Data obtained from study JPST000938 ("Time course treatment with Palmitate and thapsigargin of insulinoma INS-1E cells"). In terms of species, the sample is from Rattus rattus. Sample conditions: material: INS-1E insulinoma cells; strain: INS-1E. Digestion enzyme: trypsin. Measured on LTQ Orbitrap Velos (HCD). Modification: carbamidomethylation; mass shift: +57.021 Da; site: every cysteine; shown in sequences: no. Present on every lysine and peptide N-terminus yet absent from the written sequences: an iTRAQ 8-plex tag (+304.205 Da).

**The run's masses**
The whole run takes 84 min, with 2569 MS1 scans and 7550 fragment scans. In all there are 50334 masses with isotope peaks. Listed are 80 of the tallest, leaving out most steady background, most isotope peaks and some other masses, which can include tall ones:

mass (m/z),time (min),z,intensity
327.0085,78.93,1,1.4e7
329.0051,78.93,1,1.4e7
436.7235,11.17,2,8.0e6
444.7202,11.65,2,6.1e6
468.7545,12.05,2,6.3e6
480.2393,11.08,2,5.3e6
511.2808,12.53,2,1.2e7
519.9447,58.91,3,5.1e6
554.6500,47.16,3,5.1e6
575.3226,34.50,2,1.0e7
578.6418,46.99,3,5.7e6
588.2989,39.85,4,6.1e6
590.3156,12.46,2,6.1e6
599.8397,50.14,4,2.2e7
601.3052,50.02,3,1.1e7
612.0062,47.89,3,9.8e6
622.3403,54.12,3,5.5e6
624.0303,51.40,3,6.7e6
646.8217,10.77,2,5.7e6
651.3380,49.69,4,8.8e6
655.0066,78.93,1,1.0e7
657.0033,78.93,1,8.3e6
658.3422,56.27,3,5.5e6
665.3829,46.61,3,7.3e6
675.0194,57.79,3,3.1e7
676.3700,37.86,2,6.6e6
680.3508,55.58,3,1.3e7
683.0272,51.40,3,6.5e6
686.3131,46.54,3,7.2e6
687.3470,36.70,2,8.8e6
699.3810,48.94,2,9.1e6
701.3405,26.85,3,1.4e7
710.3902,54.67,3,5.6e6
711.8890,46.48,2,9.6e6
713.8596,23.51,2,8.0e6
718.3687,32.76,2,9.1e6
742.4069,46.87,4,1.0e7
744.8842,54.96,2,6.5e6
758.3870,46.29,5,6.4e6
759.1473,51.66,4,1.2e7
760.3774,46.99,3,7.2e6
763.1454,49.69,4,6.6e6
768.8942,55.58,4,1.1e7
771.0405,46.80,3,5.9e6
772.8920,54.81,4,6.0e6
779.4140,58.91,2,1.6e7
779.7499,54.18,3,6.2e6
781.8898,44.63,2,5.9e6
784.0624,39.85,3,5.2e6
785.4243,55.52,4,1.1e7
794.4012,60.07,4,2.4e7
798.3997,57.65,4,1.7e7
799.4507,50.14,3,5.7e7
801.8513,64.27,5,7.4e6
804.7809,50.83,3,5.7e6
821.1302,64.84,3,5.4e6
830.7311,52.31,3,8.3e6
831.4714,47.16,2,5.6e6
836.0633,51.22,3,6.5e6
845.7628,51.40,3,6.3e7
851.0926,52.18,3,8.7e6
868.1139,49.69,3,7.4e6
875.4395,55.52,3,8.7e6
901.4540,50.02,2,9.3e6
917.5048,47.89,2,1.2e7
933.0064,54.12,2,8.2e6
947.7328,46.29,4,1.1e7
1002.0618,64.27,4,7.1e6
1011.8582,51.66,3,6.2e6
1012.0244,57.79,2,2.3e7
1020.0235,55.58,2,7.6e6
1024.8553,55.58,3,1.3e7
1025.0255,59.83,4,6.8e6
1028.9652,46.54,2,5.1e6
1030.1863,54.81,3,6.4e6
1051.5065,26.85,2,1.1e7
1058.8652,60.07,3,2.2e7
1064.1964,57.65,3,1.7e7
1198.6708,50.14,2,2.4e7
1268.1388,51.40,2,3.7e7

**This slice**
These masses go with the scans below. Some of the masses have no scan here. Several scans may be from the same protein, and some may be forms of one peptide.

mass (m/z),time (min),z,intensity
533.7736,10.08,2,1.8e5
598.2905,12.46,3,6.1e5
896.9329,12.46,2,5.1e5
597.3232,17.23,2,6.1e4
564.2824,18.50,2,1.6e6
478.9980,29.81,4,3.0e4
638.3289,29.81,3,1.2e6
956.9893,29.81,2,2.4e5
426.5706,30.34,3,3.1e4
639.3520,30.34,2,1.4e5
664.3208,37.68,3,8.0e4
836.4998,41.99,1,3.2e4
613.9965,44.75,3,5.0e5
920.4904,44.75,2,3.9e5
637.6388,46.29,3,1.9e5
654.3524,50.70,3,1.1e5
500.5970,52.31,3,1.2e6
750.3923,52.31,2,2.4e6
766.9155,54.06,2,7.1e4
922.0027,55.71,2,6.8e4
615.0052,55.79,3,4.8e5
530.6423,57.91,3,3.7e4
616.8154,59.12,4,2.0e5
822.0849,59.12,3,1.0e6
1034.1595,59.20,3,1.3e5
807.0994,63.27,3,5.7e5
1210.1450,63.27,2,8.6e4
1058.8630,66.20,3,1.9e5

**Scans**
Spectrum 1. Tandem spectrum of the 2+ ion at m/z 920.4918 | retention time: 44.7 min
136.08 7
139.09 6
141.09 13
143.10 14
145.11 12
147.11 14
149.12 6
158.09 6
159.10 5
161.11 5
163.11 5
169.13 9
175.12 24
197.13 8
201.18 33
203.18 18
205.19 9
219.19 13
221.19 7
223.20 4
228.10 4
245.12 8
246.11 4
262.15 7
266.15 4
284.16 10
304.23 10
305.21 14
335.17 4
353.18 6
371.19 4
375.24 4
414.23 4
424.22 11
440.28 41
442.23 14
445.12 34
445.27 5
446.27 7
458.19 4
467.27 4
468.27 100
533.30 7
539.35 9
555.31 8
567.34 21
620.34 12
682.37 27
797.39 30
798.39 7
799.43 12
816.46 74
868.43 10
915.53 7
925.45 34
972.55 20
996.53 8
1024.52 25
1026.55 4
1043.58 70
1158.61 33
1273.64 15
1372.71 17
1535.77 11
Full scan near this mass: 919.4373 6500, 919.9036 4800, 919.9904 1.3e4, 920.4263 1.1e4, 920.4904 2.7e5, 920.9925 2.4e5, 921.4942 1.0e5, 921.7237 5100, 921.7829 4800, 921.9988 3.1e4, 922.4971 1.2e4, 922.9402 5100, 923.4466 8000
ID: YVDDAGVPVSSAISR 0.99
Protein: Exostosin glycosyltransferase 2 (Ext2, A0A0G2KAH7, Rattus norvegicus)
Ions assigned: 136.08: Imm-Y; 158.09: y1-17; 169.13: int. VP-28; 175.12: y1; 197.13: int. VP; 228.10: int. SSA-18; 245.12: y2-17; 246.11: int. SSA; 262.15: y2; 266.15: int. PVS-18; 284.16: int. PVS; 305.21: whole tag; 371.19: int. PVSS; 375.24: y3; 440.28: a1; 442.23: int. PVSSA; 446.27: y4; 468.27: b1; 533.30: y5; 539.35: a2; 555.31: int. PVSSAI; 567.34: b2; 620.34: y6; 682.37: b3; 797.39: b4; 798.39: b4+i; 799.43: y8-17; 816.46: y8; 868.43: b5; 915.53: y9; 925.45: b6; 972.55: y10; 996.53: a7; 1024.52: b7; 1026.55: y11-17; 1043.58: y11; 1158.61: y12; 1273.64: y13; 1372.71: y14

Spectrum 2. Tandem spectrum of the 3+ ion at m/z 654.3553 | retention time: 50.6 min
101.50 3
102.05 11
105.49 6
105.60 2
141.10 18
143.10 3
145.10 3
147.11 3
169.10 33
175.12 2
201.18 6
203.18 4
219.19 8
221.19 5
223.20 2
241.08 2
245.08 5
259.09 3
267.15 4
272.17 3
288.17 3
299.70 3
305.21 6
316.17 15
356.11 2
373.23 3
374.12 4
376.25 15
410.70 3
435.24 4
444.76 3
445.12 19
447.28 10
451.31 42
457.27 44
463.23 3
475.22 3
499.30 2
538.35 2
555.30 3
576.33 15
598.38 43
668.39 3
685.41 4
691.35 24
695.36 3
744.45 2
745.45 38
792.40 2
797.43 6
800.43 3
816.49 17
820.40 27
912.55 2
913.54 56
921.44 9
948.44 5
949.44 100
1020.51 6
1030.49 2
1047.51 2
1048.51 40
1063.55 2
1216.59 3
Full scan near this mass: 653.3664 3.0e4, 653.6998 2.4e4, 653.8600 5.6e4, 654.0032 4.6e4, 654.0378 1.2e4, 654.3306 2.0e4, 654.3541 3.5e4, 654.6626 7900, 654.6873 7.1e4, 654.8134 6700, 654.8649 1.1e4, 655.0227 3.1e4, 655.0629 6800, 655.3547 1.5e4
ID: AAEDEEVPAFFK 0.99
Protein: Dihydropyrimidinase-related protein 2 (Dpysl2, A0A8I6ANE0, Rattus norvegicus)
Ions assigned: 102.05: Imm-E; 141.10: int. PA-28; 169.10: int. PA; 241.08: int. EE-18; 245.08: int. ED; 259.09: int. EE; 299.70: y2^2; 305.21: whole tag; 316.17: int. PAF; 356.11: int. EDE-18; 373.23: y3^2; 374.12: int. EDE; 376.25: b1; 447.28: b2; 451.31: y1; 457.27: y5^2; 463.23: int. PAFF; 576.33: b3; 598.38: y2; 691.35: b4; 745.45: y3; 792.40: a5; 816.49: y4; 820.40: b5; 913.54: y5; 921.44: a6; 949.44: b6; 1020.51: a7; 1030.49: b7-18; 1048.51: b7; 1216.59: b9

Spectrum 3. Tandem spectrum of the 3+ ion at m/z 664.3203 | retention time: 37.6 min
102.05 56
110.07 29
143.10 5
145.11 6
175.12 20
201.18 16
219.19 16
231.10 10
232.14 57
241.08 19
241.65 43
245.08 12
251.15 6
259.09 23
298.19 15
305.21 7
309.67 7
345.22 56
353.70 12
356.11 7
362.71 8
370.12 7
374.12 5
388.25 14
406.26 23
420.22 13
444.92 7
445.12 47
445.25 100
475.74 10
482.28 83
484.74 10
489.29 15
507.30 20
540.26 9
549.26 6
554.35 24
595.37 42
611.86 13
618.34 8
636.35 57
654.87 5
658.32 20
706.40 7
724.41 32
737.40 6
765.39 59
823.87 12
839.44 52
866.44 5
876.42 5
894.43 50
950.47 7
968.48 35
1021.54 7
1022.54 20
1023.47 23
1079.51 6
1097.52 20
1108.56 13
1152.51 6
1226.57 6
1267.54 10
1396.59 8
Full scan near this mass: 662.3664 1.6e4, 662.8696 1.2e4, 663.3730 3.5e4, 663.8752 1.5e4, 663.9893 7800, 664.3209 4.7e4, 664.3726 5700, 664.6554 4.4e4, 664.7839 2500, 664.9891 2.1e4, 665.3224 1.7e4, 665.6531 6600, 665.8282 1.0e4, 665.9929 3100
ID: TTEEEEEDELHIGR 0.99
Protein: Low-density lipoprotein receptor-related protein 8 (Lrp8, A6JYS8, Rattus norvegicus)
Ions assigned: 102.05: Imm-E; 110.07: Imm-H; 175.12: y1; 231.10: int. TE; 232.14: y2; 241.08: int. EE-18; 241.65: y4^2; 245.08: int. ED; 251.15: int. LH; 259.09: int. EE; 298.19: y5^2; 305.21: whole tag; 345.22: y3; 353.70: y6-18^2; 356.11: int. EED-18; 362.71: y6^2; 374.12: int. EED; 406.26: b1; 420.22: y7^2; 475.74: y8-18^2; 482.28: y4; 484.74: y8^2; 489.29: b2-18; 507.30: b2; 540.26: y9-18^2; 549.26: y9^2; 595.37: y5; 618.34: b3-18; 636.35: b3; 658.32: p-18^3; 706.40: y6-18; 724.41: y6; 737.40: a4; 765.39: b4; 823.87: b11^2; 839.44: y7; 866.44: a5; 876.42: b5-18; 894.43: b5; 950.47: y8-18; 968.48: y8; 1023.47: b6; 1079.51: y9-18; 1097.52: y9; 1152.51: b7; 1226.57: y10; 1267.54: b8; 1396.59: b9

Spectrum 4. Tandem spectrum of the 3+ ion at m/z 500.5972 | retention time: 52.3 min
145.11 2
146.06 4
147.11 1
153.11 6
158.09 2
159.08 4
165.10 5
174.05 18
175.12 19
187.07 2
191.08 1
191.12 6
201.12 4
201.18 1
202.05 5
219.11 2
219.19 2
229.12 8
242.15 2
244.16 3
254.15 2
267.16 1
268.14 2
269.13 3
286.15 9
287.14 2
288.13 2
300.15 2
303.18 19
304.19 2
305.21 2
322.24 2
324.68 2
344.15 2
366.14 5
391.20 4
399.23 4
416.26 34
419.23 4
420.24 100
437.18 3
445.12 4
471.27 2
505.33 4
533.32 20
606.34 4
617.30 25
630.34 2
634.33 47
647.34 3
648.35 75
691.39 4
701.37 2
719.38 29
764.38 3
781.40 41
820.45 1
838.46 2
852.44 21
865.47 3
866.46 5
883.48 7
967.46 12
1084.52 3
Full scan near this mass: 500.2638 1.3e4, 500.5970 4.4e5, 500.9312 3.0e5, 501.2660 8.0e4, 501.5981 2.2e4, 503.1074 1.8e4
ID: DIDAFW[+31.9898]LQR 0.90
Protein: U5 small nuclear ribonucleoprotein 200 kDa helicase (Snrnp200, F1LNJ2, Rattus norvegicus)
Ions assigned: 158.09: y1-17; 159.08: int. DA-28; 175.12: y1; 187.07: int. DA; 191.12: int. AF-28; 201.12: int. ID-28; 219.11: int. AF; 229.12: int. ID; 242.15: int. LQ; 286.15: y2-17; 300.15: int. IDA; 303.18: y2; 304.19: y2+i; 305.21: whole tag; 366.14: int. FW[+31.9898]; 391.20: y5^2; 399.23: y3-17; 416.26: y3; 420.24: b1; 437.18: int. AFW[+31.9898]; 505.33: a2; 533.32: b2; 617.30: y4-17; 630.34: b3-18; 634.33: y4; 648.35: b3; 691.39: a4; 701.37: b4-18; 719.38: b4; 764.38: y5-17; 781.40: y5; 838.46: a5; 852.44: y6; 866.46: b5; 967.46: y7; 1084.52: b6

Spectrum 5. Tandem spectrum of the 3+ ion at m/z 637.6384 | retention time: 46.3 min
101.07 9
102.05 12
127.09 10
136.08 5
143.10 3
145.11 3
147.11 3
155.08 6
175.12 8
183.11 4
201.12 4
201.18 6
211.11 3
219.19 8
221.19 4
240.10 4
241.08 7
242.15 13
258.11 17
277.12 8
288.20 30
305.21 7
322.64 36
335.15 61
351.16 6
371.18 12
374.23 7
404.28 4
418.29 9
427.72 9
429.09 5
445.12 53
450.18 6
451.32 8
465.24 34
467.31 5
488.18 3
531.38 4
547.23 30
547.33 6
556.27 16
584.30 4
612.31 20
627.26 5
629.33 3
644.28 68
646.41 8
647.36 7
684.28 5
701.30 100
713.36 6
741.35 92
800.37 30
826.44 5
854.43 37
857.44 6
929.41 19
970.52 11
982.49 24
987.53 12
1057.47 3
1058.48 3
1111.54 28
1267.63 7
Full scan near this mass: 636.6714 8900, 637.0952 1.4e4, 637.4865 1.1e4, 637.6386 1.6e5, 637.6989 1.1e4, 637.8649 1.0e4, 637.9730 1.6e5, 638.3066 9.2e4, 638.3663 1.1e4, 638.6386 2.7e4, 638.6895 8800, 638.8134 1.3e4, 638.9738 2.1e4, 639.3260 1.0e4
ID: CFELQEVGPPDCR 0.99
Protein: Autotaxin (Enpp2, Q64610, Rattus norvegicus)
Ions assigned: 101.07: Imm-Q; 102.05: Imm-E; 127.09: int. GP-28; 155.08: int. GP; 175.12: y1; 240.10: int. QE-18; 242.15: int. LQ; 258.11: int. QE; 277.12: int. FE; 305.21: whole tag; 322.64: y5^2; 335.15: y2; 351.16: y6^2; 450.18: y3; 465.24: b1; 547.23: y4; 612.31: b2; 627.26: y5-17; 644.28: y5; 684.28: y6-17; 701.30: y6; 713.36: a3; 741.35: b3; 800.37: y7; 826.44: a4; 854.43: b4; 929.41: y8; 982.49: b5; 1057.47: y9; 1058.48: y9+i; 1111.54: b6; 1267.63: b8
Likely interfering peptide: LEVPEDLR, charge 2, m/z 637.87; its peaks: 288.20: y2; 547.33: b2; 629.33: y5; 646.41: b3; 857.44: y7; 987.53: b6

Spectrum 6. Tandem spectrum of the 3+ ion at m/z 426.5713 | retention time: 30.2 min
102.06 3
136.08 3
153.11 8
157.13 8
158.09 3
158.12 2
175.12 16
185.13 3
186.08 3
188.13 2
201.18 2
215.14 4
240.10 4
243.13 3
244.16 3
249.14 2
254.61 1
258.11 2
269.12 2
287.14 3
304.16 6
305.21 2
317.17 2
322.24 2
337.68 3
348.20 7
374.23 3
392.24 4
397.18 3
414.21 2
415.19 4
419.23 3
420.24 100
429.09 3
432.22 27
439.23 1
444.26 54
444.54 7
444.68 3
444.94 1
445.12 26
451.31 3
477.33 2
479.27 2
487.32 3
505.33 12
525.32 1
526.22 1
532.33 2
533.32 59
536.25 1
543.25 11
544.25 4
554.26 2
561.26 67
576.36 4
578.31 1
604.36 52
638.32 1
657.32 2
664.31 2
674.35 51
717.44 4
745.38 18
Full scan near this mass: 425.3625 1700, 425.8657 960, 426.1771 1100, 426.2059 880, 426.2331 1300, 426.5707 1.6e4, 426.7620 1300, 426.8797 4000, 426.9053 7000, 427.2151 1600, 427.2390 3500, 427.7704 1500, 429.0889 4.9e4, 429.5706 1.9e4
ID: DIAIEQER 0.99
Protein: Protein-tyrosine kinase 2-beta (Ptk2b, P70600, Rattus norvegicus)
Ions assigned: 102.06: Imm-E; 157.13: int. IA-28; 158.09: y1-17; 175.12: y1; 185.13: int. IA; 215.14: int. IE-28; 240.10: int. EQ-18; 243.13: int. IE; 249.14: y6^3; 258.11: int. EQ; 287.14: y2-17; 304.16: y2; 305.21: whole tag; 337.68: y5^2; 392.24: a1; 414.21: y3-18; 415.19: y3-17; 420.24: b1; 432.22: y3; 505.33: a2; 533.32: b2; 543.25: y4-18; 544.25: y4-18+i; 561.26: y4; 576.36: a3; 604.36: b3; 657.32: y5-17; 674.35: y5; 717.44: b4; 745.38: y6

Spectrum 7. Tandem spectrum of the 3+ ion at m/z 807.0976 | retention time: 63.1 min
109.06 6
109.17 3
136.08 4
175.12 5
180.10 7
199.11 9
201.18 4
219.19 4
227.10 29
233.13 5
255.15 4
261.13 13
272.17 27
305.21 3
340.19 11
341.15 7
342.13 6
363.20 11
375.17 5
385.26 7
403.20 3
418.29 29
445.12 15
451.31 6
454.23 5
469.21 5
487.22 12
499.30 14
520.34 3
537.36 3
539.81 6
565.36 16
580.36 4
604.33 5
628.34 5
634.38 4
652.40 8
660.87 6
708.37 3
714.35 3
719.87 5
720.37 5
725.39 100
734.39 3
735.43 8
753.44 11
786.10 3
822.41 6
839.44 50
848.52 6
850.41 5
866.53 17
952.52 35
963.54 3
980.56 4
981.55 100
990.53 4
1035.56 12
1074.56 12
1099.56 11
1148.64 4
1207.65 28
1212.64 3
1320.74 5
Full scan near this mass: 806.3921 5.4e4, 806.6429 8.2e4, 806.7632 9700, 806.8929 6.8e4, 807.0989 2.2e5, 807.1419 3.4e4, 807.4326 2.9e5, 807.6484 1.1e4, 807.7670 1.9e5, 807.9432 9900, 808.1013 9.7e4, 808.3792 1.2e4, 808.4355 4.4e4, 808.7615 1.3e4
ID: LFSTLDPELM[+15.9949]LNPENLPR 0.99
Protein: Golgin A3 (Golga3, D3ZLD5, Rattus norvegicus)
Ions assigned: 175.12: y1; 199.11: int. PE-28; 227.10: int. PE; 233.13: int. LM[+15.9949]-28; 255.15: y2-17; 261.13: int. LM[+15.9949]; 272.17: y2; 305.21: whole tag; 340.19: int. PEL; 341.15: int. NPE; 342.13: int. DPE; 363.20: y6^2; 375.17: int. M[+15.9949]LN; 385.26: y3; 418.29: b1; 454.23: int. LNPE; 487.22: int. PELM[+15.9949]; 499.30: y4; 537.36: a2; 565.36: b2; 628.34: y5; 634.38: b3-18; 652.40: b3; 708.37: y6-17; 714.35: int. PELM[+15.9949]LN; 719.87: y12^2; 720.37: y12^2+i; 725.39: y6; 735.43: b4-18; 753.44: b4; 822.41: y7-17; 839.44: y7; 848.52: b5-18; 866.53: b5; 952.52: y8; 963.54: b6-18; 981.55: b6; 1035.56: y9-64; 1099.56: y9; 1148.64: y10-64; 1207.65: b8; 1212.64: y10; 1320.74: b9

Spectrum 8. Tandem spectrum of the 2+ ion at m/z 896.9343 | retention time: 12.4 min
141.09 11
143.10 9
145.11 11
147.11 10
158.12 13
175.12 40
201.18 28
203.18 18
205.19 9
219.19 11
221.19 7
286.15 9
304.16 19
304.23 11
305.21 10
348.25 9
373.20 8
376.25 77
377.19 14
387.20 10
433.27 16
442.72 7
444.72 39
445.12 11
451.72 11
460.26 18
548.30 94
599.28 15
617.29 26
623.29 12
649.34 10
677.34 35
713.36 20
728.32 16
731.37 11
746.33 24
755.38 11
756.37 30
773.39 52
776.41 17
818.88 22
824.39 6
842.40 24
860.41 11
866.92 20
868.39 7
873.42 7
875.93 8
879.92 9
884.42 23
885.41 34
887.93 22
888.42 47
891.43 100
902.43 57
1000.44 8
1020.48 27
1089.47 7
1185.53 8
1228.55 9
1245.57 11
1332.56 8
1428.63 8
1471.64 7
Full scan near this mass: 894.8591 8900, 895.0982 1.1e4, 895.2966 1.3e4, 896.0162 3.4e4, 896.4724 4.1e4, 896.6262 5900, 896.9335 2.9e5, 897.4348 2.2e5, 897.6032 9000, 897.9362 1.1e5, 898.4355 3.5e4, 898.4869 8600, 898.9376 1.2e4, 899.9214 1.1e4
ID: AGDEVDEPSERER 0.99
Protein: Zinc finger protein 512 (Zfp512, A0A8I6A0X6, Rattus norvegicus)
Ions assigned: 175.12: y1; 286.15: y2-18; 304.16: y2; 305.21: whole tag; 348.25: a1; 376.25: b1; 387.20: y6^2; 433.27: b2; 442.72: y7-18^2; 451.72: y7^2; 460.26: y3; 548.30: b3; 599.28: int. PSERE; 623.29: y10^2; 649.34: a4; 677.34: b4; 755.38: y6-18; 756.37: y6-17; 773.39: y6; 776.41: b5; 873.42: b6-18; 884.42: y7-18; 885.41: y7-17; 887.93: p-18^2; 888.42: p-17^2; 891.43: b6; 902.43: y7; 1000.44: y8-17; 1020.48: b7; 1228.55: y10-17; 1245.57: y10

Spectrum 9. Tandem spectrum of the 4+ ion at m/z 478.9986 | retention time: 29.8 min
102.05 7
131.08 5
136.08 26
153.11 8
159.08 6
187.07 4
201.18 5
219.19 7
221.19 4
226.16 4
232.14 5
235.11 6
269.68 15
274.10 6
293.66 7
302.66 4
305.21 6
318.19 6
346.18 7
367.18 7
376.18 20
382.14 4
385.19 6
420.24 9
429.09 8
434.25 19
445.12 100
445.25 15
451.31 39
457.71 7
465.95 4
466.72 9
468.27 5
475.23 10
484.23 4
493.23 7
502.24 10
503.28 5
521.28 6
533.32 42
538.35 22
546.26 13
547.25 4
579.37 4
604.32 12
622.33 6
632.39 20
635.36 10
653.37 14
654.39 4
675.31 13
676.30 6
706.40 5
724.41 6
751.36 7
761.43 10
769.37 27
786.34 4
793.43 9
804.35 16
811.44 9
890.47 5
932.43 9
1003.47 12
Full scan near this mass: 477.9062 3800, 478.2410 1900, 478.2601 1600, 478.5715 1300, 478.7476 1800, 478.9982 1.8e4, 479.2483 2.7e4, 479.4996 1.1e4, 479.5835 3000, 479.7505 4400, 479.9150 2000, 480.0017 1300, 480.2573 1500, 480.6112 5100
ID: DTTM[+15.9949]YAVSADSK 0.99
Protein: Mitochondrial-processing peptidase subunit alpha (Pmpca, P20069, Rattus norvegicus)
Ions assigned: 136.08: Imm-Y; 226.16: y1^2; 269.68: y2^2; 274.10: int. SAD; 305.21: whole tag; 318.19: y3-18^2; 382.14: int. M[+15.9949]YA; 420.24: b1; 451.31: y1; 503.28: b2-18; 521.28: b2; 538.35: y2; 604.32: b3-18; 622.33: b3; 635.36: y3-18; 653.37: y3; 654.39: y3+i; 706.40: y4-18; 724.41: y4; 751.36: b4-18; 769.37: b4; 793.43: y5-18; 811.44: y5; 932.43: b5; 1003.47: b6
Likely interfering peptide: EVVEEAENGR, charge 3, m/z 479.25; its peaks: 232.14: y2; 346.18: y3; 475.23: y4; 533.32: b2; 546.26: y5; 632.39: b3; 675.31: y6; 761.43: b4; 804.35: y7; 890.47: b5

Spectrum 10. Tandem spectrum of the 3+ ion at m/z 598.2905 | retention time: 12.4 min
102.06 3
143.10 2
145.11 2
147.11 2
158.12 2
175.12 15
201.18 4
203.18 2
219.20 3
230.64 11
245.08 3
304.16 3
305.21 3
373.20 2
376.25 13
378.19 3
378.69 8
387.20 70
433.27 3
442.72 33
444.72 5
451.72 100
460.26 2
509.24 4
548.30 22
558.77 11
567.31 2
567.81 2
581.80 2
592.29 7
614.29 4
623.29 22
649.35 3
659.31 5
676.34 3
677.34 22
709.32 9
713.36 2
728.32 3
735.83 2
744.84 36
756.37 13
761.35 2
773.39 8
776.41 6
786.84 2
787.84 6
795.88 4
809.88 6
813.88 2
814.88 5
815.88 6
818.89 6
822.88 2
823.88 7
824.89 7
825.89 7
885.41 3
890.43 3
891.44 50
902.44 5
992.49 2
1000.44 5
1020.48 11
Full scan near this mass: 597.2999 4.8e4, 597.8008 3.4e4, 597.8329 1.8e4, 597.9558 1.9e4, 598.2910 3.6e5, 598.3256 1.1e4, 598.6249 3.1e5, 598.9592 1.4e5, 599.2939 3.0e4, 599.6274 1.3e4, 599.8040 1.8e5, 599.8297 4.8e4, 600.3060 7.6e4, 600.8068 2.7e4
Same neutral mass as scan 8, in a different charge state and at about the same time. The peaks in common include that scan's y1, y2, y3, y6, y6^2, y7, y7^2 and y10^2.
ID: AGDEVDEPSERER 0.99
Protein: Zinc finger protein 512 (Zfp512, A0A8I6A0X6, Rattus norvegicus)
Ions assigned: 102.06: Imm-E; 175.12: y1; 230.64: y3^2; 245.08: int. DE; 304.16: y2; 305.21: whole tag; 376.25: b1; 378.19: y6-18^2; 378.69: y6-17^2; 387.20: y6^2; 433.27: b2; 442.72: y7-18^2; 451.72: y7^2; 460.26: y3; 509.24: y8^2; 548.30: b3; 558.77: y9^2; 592.29: p-18^3; 614.29: y10-18^2; 623.29: y10^2; 649.35: a4; 676.34: y5; 677.34: b4; 709.32: y12^2; 756.37: y6-17; 773.39: y6; 776.41: b5; 809.88: b12^2; 885.41: y7-17; 891.44: b6; 902.44: y7; 992.49: a7; 1000.44: y8-17; 1020.48: b7

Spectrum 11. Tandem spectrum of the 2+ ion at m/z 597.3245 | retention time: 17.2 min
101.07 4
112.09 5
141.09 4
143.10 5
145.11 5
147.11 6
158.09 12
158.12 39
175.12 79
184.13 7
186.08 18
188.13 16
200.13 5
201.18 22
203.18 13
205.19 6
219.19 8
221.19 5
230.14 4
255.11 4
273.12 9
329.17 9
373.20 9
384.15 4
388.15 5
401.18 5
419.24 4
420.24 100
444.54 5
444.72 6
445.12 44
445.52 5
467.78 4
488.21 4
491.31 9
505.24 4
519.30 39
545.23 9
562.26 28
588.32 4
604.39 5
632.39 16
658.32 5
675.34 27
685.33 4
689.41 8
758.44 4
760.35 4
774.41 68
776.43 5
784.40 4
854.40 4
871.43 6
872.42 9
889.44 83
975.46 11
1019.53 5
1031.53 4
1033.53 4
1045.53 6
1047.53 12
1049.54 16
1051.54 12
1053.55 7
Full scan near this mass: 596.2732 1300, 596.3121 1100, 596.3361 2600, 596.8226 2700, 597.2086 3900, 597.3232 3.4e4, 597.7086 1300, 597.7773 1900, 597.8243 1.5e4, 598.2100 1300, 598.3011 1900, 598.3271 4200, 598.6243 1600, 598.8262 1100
ID: DVIGSQDR 0.99
Protein: Ubiquitin carboxyl-terminal hydrolase 54 (Usp54, Q6IE24, Rattus norvegicus)
Ions assigned: 101.07: Imm-Q; 112.09: Imm-R-17; 158.09: y1-17; 175.12: y1; 273.12: y2-17; 329.17: y6-18^2; 388.15: int. GSQD; 401.18: y3-17; 420.24: b1; 488.21: y4-17; 491.31: a2; 505.24: y4; 519.30: b2; 545.23: y5-17; 562.26: y5; 588.32: p-18^2; 604.39: a3; 632.39: b3; 658.32: y6-17; 675.34: y6; 689.41: b4; 758.44: b5-18; 774.41: y7; 776.43: b5; 1019.53: b7

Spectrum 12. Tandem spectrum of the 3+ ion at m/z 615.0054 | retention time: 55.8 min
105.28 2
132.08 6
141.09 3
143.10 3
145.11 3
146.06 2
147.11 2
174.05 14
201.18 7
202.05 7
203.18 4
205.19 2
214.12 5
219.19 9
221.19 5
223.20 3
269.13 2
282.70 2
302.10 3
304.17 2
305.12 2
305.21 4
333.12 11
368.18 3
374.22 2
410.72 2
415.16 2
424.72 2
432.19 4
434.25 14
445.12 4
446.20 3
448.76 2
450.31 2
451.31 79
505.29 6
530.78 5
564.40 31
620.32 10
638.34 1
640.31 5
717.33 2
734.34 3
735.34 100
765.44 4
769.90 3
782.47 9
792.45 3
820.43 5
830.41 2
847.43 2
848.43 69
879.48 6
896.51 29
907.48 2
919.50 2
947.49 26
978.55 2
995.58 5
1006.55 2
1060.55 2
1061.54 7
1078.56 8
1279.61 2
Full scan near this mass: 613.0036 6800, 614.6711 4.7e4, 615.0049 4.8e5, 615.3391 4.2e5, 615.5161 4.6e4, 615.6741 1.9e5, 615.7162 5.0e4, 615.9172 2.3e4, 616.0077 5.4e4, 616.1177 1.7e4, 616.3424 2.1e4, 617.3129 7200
ID: EADDIVNW[+31.9898]LK 0.90
Protein: Protein disulfide-isomerase (P4hb, P04785, Rattus norvegicus)
Ions assigned: 214.12: int. VN; 282.70: y2^2; 302.10: int. ADD; 305.12: int. NW[+31.9898]-28; 305.21: whole tag; 333.12: int. NW[+31.9898]; 432.19: int. VNW[+31.9898]; 434.25: b1; 446.20: int. NW[+31.9898]L; 448.76: y4^2; 451.31: y1; 505.29: b2; 564.40: y2; 620.32: b3; 717.33: b4-18; 735.34: b4; 765.44: y3-17; 782.47: y3; 820.43: a5; 830.41: b5-18; 848.43: b5; 879.48: y4-17; 896.51: y4; 919.50: a6; 947.49: b6; 978.55: y5-17; 995.58: y5; 1061.54: b7; 1279.61: b8

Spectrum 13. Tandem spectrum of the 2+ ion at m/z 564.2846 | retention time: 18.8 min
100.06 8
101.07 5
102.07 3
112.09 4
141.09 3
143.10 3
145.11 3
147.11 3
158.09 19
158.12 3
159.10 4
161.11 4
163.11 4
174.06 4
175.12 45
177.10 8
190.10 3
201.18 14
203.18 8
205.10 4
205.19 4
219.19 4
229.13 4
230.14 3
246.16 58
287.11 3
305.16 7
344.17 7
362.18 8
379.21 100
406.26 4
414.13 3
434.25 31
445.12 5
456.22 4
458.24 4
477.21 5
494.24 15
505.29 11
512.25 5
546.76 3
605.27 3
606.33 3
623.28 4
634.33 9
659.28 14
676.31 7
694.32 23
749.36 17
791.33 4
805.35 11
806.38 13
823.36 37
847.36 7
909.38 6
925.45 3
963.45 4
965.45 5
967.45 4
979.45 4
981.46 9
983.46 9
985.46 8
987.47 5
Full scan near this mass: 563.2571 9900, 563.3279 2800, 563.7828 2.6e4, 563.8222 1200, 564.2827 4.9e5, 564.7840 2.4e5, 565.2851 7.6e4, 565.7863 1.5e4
ID: EAEDGFR 0.99
Protein: Protein kinase C and casein kinase substrate in neurons protein 1 (Pacsin1, Q9Z0W5, Rattus norvegicus) (or a close relative)
Ions assigned: 112.09: Imm-R-17; 158.09: y1-17; 175.12: y1; 177.10: int. GF-28; 205.10: int. GF; 305.16: y2-17; 362.18: y3-17; 379.21: y3; 406.26: a1; 434.25: b1; 477.21: y4-17; 494.24: y4; 505.29: b2; 605.27: y5-18; 606.33: a3; 623.28: y5; 634.33: b3; 676.31: y6-18; 694.32: y6; 749.36: b4; 806.38: b5

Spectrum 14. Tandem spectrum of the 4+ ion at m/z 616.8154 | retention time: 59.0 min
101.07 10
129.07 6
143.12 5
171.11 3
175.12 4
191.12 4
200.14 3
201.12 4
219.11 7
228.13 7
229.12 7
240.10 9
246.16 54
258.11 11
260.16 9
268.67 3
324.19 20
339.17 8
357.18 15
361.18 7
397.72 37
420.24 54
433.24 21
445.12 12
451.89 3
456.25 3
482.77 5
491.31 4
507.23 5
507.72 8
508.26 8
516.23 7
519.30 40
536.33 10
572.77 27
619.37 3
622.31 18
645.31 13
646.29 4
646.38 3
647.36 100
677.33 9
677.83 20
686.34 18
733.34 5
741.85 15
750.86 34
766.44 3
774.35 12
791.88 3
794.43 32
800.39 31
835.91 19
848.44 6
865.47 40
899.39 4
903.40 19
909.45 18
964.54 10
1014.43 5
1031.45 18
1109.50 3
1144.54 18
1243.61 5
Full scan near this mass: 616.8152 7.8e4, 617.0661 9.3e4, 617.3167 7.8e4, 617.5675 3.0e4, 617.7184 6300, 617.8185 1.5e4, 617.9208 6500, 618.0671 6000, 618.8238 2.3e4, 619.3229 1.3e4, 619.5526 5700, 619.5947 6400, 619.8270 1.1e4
ID: DVQFAVEQVLQEEHFDAR 0.99
Protein: Acylamino-acid-releasing enzyme (Apeh, P13676, Rattus norvegicus)
Ions assigned: 101.07: Imm-Q; 143.12: int. AV-28; 171.11: int. AV; 175.12: y1; 191.12: int. FA-28; 200.14: int. VQ-28; 201.12: int. VE-28; 219.11: int. FA; 228.13: int. VQ; 229.12: int. VE; 240.10: int. EQ-18; 246.16: y2; 258.11: int. EQ; 339.17: int. VEQ-18; 357.18: int. VEQ; 361.18: y3; 420.24: b1; 456.25: int. VEQV; 491.31: a2; 507.23: y8-18^2; 507.72: y8-17^2; 516.23: y8^2; 519.30: b2; 572.77: y9^2; 619.37: a3; 622.31: y10^2; 645.31: y5; 647.36: b3; 677.33: y11-18^2; 677.83: y11-17^2; 686.34: y11^2; 741.85: y12-18^2; 750.86: y12^2; 766.44: a4; 774.35: y6; 791.88: y13-17^2; 794.43: b4; 800.39: y13^2; 835.91: y14^2; 848.44: b5-17; 865.47: b5; 903.40: y7; 909.45: y15^2; 964.54: b6; 1014.43: y8-17; 1031.45: y8; 1144.54: y9; 1243.61: y10

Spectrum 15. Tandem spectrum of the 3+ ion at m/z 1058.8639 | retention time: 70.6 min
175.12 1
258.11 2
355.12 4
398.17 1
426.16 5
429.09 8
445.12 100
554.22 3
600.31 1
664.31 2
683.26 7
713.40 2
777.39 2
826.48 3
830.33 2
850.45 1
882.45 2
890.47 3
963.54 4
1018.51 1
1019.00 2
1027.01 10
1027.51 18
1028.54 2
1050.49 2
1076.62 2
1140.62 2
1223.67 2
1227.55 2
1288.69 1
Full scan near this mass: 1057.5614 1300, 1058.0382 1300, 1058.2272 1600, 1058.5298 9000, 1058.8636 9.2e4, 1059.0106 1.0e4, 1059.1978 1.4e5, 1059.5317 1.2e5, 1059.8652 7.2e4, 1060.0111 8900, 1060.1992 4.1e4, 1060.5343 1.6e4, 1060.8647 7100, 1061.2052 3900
ID: none found

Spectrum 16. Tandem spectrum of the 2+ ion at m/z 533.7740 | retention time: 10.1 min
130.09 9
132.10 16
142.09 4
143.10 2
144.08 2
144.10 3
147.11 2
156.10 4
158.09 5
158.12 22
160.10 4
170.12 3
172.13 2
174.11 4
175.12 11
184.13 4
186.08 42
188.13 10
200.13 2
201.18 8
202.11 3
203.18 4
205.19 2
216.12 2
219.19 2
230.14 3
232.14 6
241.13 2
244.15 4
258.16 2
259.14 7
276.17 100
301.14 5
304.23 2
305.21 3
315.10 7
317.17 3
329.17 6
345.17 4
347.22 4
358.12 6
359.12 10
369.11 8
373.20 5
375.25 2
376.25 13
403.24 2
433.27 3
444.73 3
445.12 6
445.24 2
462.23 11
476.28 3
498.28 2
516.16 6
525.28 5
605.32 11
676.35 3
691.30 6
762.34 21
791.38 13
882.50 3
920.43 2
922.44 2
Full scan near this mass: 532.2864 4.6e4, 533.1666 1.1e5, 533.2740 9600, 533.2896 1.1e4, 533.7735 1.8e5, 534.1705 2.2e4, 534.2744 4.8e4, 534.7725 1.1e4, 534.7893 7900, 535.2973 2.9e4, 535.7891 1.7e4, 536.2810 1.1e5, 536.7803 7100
ID: AGGDADTR 0.99
Protein: Serine/threonine-protein phosphatase PGAM5, mitochondrial (Pgam5, Q562B5, Rattus norvegicus)
Ions assigned: 158.09: y1-17; 175.12: y1; 258.16: y2-18; 259.14: y2-17; 276.17: y2; 305.21: whole tag; 359.12: int. GDAD; 376.25: b1; 433.27: b2; 462.23: y4; 605.32: b4; 676.35: b5; 691.30: y7; 791.38: b6

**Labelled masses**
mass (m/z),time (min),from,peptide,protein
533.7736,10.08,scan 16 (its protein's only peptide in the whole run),AGGDADTR,Pgam5 (rests on one peptide)
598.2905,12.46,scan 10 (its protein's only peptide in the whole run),AGDEVDEPSERER,Zfp512 (rests on one peptide)
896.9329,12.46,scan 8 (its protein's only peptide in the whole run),AGDEVDEPSERER,Zfp512 (rests on one peptide)
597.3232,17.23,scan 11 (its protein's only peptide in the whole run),DVIGSQDR,Usp54 (rests on one peptide)
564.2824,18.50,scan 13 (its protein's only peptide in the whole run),EAEDGFR,Pacsin1 (or a close relative) (rests on one peptide)
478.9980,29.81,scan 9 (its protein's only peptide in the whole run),DTTM[+15.9949]YAVSADSK,Pmpca (rests on one peptide)
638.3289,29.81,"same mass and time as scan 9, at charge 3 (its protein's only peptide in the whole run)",DTTM[+15.9949]YAVSADSK,Pmpca (rests on one peptide)
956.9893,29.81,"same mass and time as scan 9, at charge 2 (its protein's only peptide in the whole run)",DTTM[+15.9949]YAVSADSK,Pmpca (rests on one peptide)
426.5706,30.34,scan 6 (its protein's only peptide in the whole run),DIAIEQER,Ptk2b (rests on one peptide)
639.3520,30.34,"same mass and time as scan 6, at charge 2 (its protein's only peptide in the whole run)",DIAIEQER,Ptk2b (rests on one peptide)
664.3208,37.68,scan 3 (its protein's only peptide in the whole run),TTEEEEEDELHIGR,Lrp8 (rests on one peptide)
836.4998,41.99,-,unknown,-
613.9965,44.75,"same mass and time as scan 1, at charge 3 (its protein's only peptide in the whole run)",YVDDAGVPVSSAISR,Ext2 (rests on one peptide)
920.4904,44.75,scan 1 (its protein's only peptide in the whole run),YVDDAGVPVSSAISR,Ext2 (rests on one peptide)
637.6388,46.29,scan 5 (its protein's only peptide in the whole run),CFELQEVGPPDCR,Enpp2 (rests on one peptide)
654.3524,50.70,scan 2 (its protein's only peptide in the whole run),AAEDEEVPAFFK,Dpysl2 (rests on one peptide)
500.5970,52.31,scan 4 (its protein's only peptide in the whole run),DIDAFW[+31.9898]LQR,Snrnp200 (rests on one peptide)
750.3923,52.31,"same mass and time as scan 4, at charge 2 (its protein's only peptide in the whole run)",DIDAFW[+31.9898]LQR,Snrnp200 (rests on one peptide)
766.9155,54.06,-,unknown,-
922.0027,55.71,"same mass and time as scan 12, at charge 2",EADDIVNW[+31.9898]LK,P4hb
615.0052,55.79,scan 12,EADDIVNW[+31.9898]LK,P4hb
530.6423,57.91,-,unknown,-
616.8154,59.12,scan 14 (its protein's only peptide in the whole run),DVQFAVEQVLQEEHFDAR,Apeh (rests on one peptide)
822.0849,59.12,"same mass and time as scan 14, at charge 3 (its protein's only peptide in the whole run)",DVQFAVEQVLQEEHFDAR,Apeh (rests on one peptide)
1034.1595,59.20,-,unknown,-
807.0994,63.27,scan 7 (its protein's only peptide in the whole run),LFSTLDPELM[+15.9949]LNPENLPR,Golga3 (rests on one peptide)
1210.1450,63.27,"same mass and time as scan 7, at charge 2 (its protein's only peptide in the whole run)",LFSTLDPELM[+15.9949]LNPENLPR,Golga3 (rests on one peptide)
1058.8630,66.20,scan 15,unknown,-